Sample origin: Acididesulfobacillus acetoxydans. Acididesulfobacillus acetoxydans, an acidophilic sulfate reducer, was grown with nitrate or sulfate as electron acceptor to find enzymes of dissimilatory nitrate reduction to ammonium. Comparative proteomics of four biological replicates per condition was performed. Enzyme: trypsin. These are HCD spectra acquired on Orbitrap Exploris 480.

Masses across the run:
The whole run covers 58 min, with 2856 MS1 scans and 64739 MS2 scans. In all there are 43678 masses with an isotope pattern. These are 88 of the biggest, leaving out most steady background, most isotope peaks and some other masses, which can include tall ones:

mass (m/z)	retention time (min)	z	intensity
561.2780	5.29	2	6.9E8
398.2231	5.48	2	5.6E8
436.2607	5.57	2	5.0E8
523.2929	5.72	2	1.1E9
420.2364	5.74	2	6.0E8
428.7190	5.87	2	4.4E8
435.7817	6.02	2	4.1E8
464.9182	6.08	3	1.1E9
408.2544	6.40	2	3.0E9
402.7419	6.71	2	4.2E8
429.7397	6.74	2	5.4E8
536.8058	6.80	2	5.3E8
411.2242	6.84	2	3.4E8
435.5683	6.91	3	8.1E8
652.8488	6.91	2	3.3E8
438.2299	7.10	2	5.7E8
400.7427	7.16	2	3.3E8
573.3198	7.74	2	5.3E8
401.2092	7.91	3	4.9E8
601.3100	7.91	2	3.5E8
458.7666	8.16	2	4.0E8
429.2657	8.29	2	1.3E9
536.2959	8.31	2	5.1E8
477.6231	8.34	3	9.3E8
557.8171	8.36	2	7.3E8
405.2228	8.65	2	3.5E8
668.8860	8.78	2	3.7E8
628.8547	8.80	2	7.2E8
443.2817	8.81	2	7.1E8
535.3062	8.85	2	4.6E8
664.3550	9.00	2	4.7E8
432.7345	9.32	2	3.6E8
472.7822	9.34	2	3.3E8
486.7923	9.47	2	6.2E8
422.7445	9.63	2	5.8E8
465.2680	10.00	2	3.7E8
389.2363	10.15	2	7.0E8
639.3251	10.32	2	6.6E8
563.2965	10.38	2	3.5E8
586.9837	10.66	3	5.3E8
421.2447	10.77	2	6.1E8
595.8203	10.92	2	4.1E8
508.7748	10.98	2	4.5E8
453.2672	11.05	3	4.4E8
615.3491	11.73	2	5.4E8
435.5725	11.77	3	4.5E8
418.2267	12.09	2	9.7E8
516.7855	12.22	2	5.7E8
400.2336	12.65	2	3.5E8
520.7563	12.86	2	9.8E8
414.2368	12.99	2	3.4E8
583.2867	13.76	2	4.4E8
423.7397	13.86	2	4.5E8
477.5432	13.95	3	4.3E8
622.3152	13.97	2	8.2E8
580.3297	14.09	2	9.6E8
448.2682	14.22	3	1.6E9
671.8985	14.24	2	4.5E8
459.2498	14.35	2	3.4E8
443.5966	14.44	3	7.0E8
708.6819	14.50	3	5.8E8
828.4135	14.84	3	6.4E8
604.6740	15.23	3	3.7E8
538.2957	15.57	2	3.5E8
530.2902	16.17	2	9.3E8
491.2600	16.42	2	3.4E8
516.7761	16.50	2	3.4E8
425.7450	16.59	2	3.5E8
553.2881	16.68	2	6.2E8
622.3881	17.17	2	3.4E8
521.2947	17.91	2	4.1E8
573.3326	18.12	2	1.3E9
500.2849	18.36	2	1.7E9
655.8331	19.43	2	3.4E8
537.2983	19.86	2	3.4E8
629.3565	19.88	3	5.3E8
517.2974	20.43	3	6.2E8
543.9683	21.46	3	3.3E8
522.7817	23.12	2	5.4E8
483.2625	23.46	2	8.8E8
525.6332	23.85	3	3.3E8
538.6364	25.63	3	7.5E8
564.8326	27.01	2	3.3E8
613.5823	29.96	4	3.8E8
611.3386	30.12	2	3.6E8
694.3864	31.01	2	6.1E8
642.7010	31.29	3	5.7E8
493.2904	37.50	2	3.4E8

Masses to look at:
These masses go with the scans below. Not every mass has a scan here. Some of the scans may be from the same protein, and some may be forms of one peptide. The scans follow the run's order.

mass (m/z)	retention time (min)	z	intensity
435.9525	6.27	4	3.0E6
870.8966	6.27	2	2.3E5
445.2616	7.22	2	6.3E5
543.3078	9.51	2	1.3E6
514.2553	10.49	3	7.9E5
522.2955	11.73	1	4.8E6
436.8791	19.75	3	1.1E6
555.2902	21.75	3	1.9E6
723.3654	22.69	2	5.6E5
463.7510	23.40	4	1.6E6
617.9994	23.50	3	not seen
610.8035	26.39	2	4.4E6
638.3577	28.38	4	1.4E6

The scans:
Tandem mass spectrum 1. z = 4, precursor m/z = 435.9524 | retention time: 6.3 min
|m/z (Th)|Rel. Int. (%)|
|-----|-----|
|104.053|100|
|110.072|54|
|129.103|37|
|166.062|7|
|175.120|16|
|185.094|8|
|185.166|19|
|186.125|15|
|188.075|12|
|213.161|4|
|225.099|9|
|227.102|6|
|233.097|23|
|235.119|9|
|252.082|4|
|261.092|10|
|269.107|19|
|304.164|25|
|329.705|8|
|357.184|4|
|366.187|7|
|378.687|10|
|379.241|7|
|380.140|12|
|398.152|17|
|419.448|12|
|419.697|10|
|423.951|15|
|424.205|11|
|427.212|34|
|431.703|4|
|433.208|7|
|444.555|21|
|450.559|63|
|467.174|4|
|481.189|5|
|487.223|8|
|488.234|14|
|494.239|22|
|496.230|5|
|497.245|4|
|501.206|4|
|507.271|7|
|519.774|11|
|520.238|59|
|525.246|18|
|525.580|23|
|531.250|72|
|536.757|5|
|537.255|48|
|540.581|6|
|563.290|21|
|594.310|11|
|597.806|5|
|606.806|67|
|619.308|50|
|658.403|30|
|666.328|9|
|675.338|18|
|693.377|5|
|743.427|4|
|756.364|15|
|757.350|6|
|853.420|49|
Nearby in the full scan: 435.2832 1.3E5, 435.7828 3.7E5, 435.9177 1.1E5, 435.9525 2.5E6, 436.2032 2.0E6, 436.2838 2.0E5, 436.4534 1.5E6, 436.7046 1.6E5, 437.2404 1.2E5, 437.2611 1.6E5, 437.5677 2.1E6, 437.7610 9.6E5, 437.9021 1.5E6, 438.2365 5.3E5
Top hit: MEMHSSGKPHVSEER
Est. probability: 99%
Protein: Ferredoxin (DEACI_1613, A0A8S0X4P3)
Fragment matches:
- 175.120: y1+
- 304.164: y2+
- 433.208: y3+
- 520.238: y4+
- 619.308: y5+
- 756.364: y6+
- 378.687: y6++
- 853.420: y7+
- 427.212: y7++
- 519.774: y9++
- 563.290: y10++
- 606.806: y11++
- 675.338: y12++
- 450.559: y12+++
- 494.239: y13+++
- 537.255: y14+++
- 261.092: b2+
- 597.806: y11-H2O++
- 666.328: y12-H2O++
- 233.097: a2+
- 186.125: internal GK
- 225.099: internal HS
- 235.119: internal PH
- 269.107: internal MH
- 380.140: internal EMH-H2O
- 398.152: internal EMH
- 104.053: M immonium
- 110.072: H immonium

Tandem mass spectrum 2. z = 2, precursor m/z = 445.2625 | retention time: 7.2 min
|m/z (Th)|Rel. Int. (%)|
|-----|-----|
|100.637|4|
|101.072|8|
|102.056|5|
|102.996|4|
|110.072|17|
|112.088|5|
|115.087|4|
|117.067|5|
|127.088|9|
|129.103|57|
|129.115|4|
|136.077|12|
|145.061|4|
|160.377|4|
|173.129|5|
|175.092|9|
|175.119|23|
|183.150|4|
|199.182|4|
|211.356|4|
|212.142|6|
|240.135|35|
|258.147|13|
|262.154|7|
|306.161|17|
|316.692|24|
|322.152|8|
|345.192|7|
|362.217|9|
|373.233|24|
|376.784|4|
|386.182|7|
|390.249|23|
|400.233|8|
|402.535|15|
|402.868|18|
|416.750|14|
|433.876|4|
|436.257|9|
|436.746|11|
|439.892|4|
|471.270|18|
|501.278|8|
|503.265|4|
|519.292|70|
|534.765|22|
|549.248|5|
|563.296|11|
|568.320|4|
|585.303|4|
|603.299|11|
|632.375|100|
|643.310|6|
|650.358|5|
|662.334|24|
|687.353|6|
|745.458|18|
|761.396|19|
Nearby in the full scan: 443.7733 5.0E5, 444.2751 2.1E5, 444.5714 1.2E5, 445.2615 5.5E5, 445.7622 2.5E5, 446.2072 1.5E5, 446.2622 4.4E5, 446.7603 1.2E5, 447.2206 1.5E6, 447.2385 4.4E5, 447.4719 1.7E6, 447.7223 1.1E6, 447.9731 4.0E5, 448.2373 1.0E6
Top hit: GSILEKSR
Est. probability: 99%
Protein: Ferredoxin (DEACI_1613, A0A8S0X4P3)
Fragment matches:
- 175.119: y1+
- 262.154: y2+
- 390.249: y3+
- 519.292: y4+
- 632.375: y5+
- 316.692: y5++
- 745.458: y6+
- 373.233: y6++
- 416.750: y7++
- 145.061: b2+
- 258.147: b3+
- 501.278: y4-H2O+
- 240.135: b3-H2O+
- 117.067: a2+
- 436.257: parent-H2O++
- 436.746: parent-NH3++
- 102.056: E immonium
- 112.088: R-NH3 immonium
- 129.115: R immonium

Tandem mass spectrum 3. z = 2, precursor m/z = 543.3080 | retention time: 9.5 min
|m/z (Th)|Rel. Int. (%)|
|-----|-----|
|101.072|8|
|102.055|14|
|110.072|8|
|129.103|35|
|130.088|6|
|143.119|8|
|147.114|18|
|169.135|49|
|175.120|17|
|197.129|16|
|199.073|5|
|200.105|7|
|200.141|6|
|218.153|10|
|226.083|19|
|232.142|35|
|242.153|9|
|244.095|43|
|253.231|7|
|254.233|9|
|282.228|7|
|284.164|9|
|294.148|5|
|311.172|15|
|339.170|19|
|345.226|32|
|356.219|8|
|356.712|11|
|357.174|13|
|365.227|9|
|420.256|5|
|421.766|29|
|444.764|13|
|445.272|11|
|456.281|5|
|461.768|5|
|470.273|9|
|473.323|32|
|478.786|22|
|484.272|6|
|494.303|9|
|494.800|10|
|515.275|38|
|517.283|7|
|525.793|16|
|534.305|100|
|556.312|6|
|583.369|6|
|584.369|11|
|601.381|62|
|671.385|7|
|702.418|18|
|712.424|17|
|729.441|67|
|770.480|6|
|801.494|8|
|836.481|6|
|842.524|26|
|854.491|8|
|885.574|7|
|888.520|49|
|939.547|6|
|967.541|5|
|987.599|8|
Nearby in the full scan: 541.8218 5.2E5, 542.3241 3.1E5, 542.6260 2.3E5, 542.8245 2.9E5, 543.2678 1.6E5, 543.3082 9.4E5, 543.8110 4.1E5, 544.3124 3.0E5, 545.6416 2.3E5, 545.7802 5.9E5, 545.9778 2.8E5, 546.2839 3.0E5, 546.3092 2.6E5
Top hit: ENLQQKLGR
Est. probability: 99%
Protein: Ferredoxin (DEACI_1613, A0A8S0X4P3)
Fragment matches:
- 175.120: y1+
- 232.142: y2+
- 345.226: y3+
- 473.323: y4+
- 601.381: y5+
- 729.441: y6+
- 365.227: y6++
- 842.524: y7+
- 421.766: y7++
- 478.786: y8++
- 244.095: b2+
- 357.174: b3+
- 356.712: y6-NH3++
- 939.547: y8-NH3+
- 470.273: y8-NH3++
- 226.083: b2-H2O+
- 339.170: b3-H2O+
- 102.055: a1+
- 534.305: parent-H2O++
- 242.153: internal LQ
- 101.072: Q immonium

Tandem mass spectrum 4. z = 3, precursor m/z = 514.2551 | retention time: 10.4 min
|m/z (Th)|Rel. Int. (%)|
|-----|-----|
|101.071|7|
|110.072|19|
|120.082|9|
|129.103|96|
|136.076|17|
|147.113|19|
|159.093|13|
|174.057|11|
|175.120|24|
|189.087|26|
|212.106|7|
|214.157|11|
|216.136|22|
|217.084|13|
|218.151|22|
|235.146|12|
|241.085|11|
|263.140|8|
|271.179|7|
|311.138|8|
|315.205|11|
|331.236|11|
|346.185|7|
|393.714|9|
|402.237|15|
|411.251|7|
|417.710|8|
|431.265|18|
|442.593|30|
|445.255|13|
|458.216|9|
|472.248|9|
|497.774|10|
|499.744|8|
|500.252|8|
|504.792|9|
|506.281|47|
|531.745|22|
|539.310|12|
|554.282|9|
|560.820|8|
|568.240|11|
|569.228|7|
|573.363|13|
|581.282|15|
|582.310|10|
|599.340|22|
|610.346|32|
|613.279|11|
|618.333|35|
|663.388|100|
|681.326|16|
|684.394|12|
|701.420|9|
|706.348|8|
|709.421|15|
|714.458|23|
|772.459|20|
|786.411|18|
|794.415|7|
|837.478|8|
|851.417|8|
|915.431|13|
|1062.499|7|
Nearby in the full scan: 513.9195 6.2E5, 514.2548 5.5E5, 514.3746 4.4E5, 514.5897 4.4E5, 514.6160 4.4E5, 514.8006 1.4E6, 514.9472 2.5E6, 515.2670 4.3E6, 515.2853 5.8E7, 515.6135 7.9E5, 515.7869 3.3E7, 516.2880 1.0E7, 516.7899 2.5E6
Top hit: SKVYFADM[Oxidation]HVNGR as its M+1 isotope
Est. probability: 98%
Protein: Ferredoxin (DEACI_1613, A0A8S0X4P3)
Fragment matches:
- 175.120: y1+
- 346.185: y3+
- 445.255: y4+
- 582.310: y5+
- 458.216: y8++
- 531.745: y9++
- 613.279: y10++
- 216.136: b2+
- 315.205: b3+
- 851.417: y8-CH4SO+
- 499.744: y9-CH4SO++
- 581.282: y10-CH4SO++
- 110.072: H immonium
- 120.082: F immonium
- 136.076: Y immonium

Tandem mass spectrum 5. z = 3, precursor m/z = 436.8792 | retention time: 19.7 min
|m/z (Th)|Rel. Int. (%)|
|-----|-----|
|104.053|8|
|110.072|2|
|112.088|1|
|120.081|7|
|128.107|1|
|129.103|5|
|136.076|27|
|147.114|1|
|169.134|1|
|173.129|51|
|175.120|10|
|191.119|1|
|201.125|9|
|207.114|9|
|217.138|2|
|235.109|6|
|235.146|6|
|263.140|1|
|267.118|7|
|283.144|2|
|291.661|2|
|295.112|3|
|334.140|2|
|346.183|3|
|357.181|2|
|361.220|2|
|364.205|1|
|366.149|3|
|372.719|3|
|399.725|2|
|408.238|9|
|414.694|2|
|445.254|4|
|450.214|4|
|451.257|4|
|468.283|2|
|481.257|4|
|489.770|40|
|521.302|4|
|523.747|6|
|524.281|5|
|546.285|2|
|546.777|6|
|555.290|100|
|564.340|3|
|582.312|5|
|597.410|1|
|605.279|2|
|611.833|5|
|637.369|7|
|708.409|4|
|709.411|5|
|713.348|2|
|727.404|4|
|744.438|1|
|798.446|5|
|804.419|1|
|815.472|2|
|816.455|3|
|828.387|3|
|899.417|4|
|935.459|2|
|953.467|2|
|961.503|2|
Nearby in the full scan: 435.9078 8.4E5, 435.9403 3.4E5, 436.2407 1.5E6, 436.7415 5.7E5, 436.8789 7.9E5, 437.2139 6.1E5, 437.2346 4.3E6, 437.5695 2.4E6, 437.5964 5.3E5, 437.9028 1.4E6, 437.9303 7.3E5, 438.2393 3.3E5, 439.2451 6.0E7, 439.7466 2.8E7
Top hit: VYFADMHVNGR
Est. probability: 99%
Protein: Ferredoxin (DEACI_1613, A0A8S0X4P3)
Fragment matches:
- 175.120: y1+
- 346.183: y3+
- 445.254: y4+
- 582.312: y5+
- 291.661: y5++
- 713.348: y6+
- 357.181: y6++
- 828.387: y7+
- 414.694: y7++
- 899.417: y8+
- 450.214: y8++
- 523.747: y9++
- 605.279: y10++
- 263.140: b2+
- 283.144: y5-NH3++
- 235.146: a2+
- 334.140: internal FAD
- 104.053: M immonium
- 110.072: H immonium
- 112.088: R-NH3 immonium
- 120.081: F immonium
- 136.076: Y immonium

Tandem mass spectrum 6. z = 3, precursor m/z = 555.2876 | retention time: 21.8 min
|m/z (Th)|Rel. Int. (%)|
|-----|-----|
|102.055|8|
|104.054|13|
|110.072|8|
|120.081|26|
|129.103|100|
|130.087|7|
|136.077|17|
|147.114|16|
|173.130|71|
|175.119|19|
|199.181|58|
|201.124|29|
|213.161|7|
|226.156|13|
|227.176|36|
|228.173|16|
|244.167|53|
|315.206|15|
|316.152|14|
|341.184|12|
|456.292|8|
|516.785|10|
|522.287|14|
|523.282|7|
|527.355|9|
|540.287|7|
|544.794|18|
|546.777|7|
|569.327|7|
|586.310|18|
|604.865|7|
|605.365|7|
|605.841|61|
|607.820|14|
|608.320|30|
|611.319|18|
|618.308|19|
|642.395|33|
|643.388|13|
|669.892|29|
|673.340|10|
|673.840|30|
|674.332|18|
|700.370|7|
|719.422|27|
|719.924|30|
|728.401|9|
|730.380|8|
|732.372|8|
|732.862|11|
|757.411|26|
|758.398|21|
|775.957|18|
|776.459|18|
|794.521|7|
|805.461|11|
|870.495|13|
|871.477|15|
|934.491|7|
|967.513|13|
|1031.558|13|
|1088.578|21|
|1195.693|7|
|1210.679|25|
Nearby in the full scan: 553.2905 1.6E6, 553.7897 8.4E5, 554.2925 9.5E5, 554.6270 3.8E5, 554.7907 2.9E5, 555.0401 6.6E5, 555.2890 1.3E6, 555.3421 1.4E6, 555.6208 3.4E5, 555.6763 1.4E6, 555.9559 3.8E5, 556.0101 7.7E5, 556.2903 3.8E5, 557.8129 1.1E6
Top hit: SLDLM[Oxidation]GPEYPIKER
Est. probability: 99%
Protein: Lantibiotic protection ABC super ATP binding cassette transporter (DEACI_0115, A0A8S0W648)
Fragment matches:
- 175.119: y1+
- 642.395: y5+
- 805.461: y6+
- 1031.558: y8+
- 1088.578: y9+
- 544.794: y9++
- 618.308: y10++
- 732.372: y12++
- 201.124: b2+
- 316.152: b3+
- 586.310: y10-CH4SO++
- 700.370: y12-CH4SO++
- 173.130: a2+
- 728.401: internal PEYPIK
- 102.055: E immonium
- 104.054: M immonium
- 136.077: Y immonium
Likely interfering peptide: IIVKPDKIDDVLAPK, charge 3, m/z 555.34; its peaks: y1+ 147.114, b2+ 227.176, y2+ 244.167, y3+ 315.206, y5+ 527.355, y7+ 757.411, b7+ 794.521, y8+ 870.495, y11+ 1210.679

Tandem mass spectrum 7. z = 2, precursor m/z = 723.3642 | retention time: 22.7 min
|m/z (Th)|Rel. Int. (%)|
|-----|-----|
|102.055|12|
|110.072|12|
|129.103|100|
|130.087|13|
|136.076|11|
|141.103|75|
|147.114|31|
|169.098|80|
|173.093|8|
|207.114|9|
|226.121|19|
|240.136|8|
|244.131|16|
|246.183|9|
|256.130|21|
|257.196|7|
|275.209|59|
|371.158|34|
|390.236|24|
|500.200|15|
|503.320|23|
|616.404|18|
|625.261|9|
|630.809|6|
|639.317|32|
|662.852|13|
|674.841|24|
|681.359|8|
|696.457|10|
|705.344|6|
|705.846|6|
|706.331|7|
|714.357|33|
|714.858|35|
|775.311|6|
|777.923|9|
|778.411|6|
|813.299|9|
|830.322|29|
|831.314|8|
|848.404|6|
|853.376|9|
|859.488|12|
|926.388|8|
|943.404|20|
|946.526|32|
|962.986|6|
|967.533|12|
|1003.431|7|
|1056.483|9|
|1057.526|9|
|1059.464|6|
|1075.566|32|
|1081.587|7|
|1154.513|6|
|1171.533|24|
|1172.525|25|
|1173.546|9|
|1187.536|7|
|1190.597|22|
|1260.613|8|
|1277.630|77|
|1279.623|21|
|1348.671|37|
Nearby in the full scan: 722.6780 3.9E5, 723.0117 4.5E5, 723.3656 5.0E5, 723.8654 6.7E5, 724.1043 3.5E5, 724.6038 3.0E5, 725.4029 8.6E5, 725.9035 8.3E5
Top hit: PASDESNEILDKK
Est. probability: 99%
Protein: Ferredoxin (DEACI_1613, A0A8S0X4P3)
Fragment matches:
- 147.114: y1+
- 275.209: y2+
- 390.236: y3+
- 503.320: y4+
- 616.404: y5+
- 859.488: y7+
- 946.526: y8+
- 1075.566: y9+
- 1190.597: y10+
- 1277.630: y11+
- 639.317: y11++
- 1348.671: y12+
- 674.841: y12++
- 169.098: b2+
- 256.130: b3+
- 371.158: b4+
- 500.200: b5+
- 830.322: b8+
- 943.404: b9+
- 1056.483: b10+
- 129.103: y1-H2O+
- 130.087: y1-NH3+
- 1260.613: y11-NH3+
- 630.809: y11-NH3++
- 813.299: b8-NH3+
- 926.388: b9-NH3+
- 141.103: a2+
- 714.357: parent-H2O++
- 714.858: parent-NH3++
- 244.131: internal DK
- 102.055: E immonium

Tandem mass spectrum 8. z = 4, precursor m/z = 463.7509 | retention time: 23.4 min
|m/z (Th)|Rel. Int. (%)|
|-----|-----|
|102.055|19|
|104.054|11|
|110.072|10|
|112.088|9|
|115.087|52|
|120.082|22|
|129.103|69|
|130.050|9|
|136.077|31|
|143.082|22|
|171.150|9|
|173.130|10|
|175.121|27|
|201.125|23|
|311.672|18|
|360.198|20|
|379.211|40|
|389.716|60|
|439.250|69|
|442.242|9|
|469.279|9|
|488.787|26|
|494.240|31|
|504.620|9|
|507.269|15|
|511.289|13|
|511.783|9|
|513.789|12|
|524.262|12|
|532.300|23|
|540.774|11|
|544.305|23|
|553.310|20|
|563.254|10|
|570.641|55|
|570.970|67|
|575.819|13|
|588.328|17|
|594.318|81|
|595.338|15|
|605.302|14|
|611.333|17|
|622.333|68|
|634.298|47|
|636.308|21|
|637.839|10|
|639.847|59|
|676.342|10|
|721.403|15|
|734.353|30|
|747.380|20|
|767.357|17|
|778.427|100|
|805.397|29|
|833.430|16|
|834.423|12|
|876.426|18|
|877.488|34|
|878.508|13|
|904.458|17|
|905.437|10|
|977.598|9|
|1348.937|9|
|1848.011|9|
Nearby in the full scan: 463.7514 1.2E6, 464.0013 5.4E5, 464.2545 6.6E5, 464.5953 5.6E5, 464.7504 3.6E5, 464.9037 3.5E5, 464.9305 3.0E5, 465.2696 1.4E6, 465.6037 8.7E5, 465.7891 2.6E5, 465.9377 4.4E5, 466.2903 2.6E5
Top hit: AADRYGIEVVGVKDGFR
Est. probability: 99%
Protein: ATP-dependent 6-phosphofructokinase (pfkA, A0A8S0WH36)
Fragment matches:
- 175.121: y1+
- 379.211: y3+
- 494.240: y4+
- 622.333: y5+
- 311.672: y5++
- 721.403: y6+
- 778.427: y7+
- 389.716: y7++
- 877.488: y8+
- 439.250: y8++
- 488.787: y9++
- 553.310: y10++
- 532.300: y14+++
- 570.641: y15+++
- 594.318: y16+++
- 143.082: b2+
- 634.298: b6+
- 747.380: b7+
- 876.426: b8+
- 605.302: y5-NH3+
- 544.305: y10-H2O++
- 115.087: a2+
- 102.055: E immonium
- 112.088: R-NH3 immonium
- 120.082: F immonium
- 136.077: Y immonium
- 570.970: y15+++ M+1

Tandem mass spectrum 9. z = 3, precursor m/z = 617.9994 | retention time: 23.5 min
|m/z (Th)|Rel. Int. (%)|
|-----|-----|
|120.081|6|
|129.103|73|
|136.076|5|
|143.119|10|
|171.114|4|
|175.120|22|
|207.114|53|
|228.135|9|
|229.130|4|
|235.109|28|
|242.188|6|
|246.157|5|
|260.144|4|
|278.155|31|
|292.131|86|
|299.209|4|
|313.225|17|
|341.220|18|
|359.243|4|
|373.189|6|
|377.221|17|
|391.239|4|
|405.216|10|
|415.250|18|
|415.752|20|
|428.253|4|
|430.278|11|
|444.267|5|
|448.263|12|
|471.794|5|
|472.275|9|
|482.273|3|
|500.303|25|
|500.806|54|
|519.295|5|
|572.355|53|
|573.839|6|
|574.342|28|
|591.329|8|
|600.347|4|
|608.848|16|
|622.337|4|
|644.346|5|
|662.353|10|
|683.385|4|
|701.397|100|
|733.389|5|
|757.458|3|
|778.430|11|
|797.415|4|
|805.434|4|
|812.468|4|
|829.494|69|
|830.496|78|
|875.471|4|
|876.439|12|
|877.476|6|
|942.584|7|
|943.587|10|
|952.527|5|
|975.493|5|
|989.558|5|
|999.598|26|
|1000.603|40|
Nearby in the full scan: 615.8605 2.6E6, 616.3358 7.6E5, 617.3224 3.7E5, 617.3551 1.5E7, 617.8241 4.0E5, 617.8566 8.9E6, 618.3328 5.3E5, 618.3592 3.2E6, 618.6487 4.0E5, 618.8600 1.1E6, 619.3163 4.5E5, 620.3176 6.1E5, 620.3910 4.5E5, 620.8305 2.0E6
Same neutral mass as scan 8, in a different charge state and at about the same time. Shared peaks include scan 8's y1+, y5+, y7+ and y8+.
Top hit: AADRYGIEVVGVKDGFR
Est. probability: 90%
Protein: ATP-dependent 6-phosphofructokinase (pfkA, A0A8S0WH36)
Fragment matches:
- 175.120: y1+
- 622.337: y5+
- 778.430: y7+
- 877.476: y8+
- 975.493: b9+
- 120.081: F immonium
- 136.076: Y immonium
Likely interfering peptide: SFGLKEAAALAR, charge 2, m/z 617.36; its peaks: b2+ 235.109, y2+ 246.157, b3+ 292.131, y3+ 359.243, b4+ 405.216, y4+ 430.278, y6+ 572.355, b6+ 662.353, y7+ 701.397, b7+ 733.389, y8+ 829.494, b9+ 875.471, y9+ 942.584, y10+ 999.598

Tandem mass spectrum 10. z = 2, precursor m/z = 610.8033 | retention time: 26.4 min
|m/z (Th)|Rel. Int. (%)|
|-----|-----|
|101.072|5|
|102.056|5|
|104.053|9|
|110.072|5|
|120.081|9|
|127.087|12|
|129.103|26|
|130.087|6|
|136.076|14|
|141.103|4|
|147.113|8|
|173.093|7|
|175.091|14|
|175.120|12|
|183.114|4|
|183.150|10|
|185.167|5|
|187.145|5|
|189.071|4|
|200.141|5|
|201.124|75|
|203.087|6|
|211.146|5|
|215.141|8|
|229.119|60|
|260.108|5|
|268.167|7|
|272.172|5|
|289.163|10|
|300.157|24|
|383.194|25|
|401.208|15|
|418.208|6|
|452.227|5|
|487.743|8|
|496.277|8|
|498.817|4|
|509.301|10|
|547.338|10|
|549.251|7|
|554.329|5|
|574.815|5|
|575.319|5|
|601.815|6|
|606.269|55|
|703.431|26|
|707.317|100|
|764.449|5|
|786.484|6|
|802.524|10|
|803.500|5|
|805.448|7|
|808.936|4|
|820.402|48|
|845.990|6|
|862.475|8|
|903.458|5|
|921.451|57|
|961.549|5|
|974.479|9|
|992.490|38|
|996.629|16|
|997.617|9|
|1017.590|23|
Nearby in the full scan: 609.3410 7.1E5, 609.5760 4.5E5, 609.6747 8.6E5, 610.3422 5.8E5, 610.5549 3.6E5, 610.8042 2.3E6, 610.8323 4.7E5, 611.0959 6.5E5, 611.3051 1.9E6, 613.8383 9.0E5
Top hit: DLATLTGMENR
Est. probability: 99%
Protein: ATP-dependent 6-phosphofructokinase (pfkA, A0A8S0WH36)
Fragment matches:
- 175.120: y1+
- 289.163: y2+
- 418.208: y3+
- 549.251: y4+
- 606.269: y5+
- 707.317: y6+
- 820.402: y7+
- 921.451: y8+
- 992.490: y9+
- 229.119: b2+
- 300.157: b3+
- 401.208: b4+
- 452.227: y8-H2O++
- 974.479: y9-H2O+
- 487.743: y9-H2O++
- 383.194: b4-H2O+
- 496.277: b5-H2O+
- 201.124: a2+
- 173.093: internal AT
- 187.145: internal TL-CO
- 189.071: internal GM
- 215.141: internal TL
- 102.056: E immonium
- 104.053: M immonium

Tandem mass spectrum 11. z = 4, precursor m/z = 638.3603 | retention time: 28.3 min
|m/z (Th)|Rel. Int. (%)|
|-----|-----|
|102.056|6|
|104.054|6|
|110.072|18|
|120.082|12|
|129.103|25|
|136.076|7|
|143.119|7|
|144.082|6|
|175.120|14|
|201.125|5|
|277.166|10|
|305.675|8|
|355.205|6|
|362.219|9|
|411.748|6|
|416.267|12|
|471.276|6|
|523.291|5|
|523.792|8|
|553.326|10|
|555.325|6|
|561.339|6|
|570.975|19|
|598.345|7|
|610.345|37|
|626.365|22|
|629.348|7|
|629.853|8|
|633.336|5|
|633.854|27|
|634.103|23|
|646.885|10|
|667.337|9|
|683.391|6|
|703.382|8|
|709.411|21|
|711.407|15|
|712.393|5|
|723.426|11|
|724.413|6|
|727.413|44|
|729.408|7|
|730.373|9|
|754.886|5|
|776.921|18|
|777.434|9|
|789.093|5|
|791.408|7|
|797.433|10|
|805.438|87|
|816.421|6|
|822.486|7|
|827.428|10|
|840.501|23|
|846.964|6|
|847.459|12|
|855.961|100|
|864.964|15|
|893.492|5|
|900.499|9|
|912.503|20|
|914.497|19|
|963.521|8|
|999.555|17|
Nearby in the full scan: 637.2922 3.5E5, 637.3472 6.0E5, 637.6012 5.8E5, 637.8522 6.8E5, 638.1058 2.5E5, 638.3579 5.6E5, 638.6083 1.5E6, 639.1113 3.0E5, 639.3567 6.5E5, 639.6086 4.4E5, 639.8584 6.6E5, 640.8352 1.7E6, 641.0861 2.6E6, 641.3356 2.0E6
Top hit: VARDLATLTGMENRVTVLGHLQR
Est. probability: 99%
Protein: ATP-dependent 6-phosphofructokinase (pfkA, A0A8S0WH36)
Fragment matches:
- 175.120: y1+
- 416.267: y3+
- 553.326: y4+
- 277.166: y4++
- 610.345: y5+
- 305.675: y5++
- 723.426: y6+
- 362.219: y6++
- 822.486: y7+
- 411.748: y7++
- 646.885: y11++
- 711.407: y12++
- 776.921: y13++
- 805.438: y14++
- 855.961: y15++
- 570.975: y15+++
- 912.503: y16++
- 555.325: b5+
- 626.365: b6+
- 727.413: b7+
- 840.501: b8+
- 471.276: b9++
- 864.964: b16++
- 914.497: b17++
- 999.555: b19++
- 712.393: b20+++
- 846.964: y15-H2O++
- 847.459: y15-NH3++
- 709.411: b7-H2O+
- 355.205: b7-H2O++
- 143.119: a2+
- 633.854: parent-H2O++++
- 634.103: parent-NH3++++
- 201.125: internal VT
- 102.056: E immonium
- 104.054: M immonium
- 110.072: H immonium

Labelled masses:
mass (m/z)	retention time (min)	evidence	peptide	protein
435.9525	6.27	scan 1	MEMHSSGKPHVSEER	Ferredoxin (A0A8S0X4P3)
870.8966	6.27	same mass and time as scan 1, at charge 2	MEMHSSGKPHVSEER	Ferredoxin (A0A8S0X4P3)
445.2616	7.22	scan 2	GSILEKSR	Ferredoxin (A0A8S0X4P3)
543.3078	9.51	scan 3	ENLQQKLGR	Ferredoxin (A0A8S0X4P3)
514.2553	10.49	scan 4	SKVYFADM[Oxidation]HVNGR as its M+1 isotope	Ferredoxin (A0A8S0X4P3)
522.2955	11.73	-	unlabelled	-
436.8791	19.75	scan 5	VYFADMHVNGR	Ferredoxin (A0A8S0X4P3)
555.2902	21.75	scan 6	SLDLM[Oxidation]GPEYPIKER	Lantibiotic protection ABC super ATP binding cassette transporter (A0A8S0W648)
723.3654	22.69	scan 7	PASDESNEILDKK	Ferredoxin (A0A8S0X4P3)
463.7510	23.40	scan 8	AADRYGIEVVGVKDGFR	pfkA
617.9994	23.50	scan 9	AADRYGIEVVGVKDGFR	pfkA
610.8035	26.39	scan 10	DLATLTGMENR	pfkA
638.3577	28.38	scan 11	VARDLATLTGMENRVTVLGHLQR	pfkA

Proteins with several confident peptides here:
- Scans 1, 2, 3, 4, 5 and 7: 6 peptides of Ferredoxin (DEACI_1613, A0A8S0X4P3). These scans cover residues 4-25, 182-196, 243-255 and 323-330 of its 368 residues.
- Scans 8, 9, 10 and 11: 3 peptides of ATP-dependent 6-phosphofructokinase (pfkA, A0A8S0WH36). These scans cover residues 26-42 and 264-286 of its 359 residues.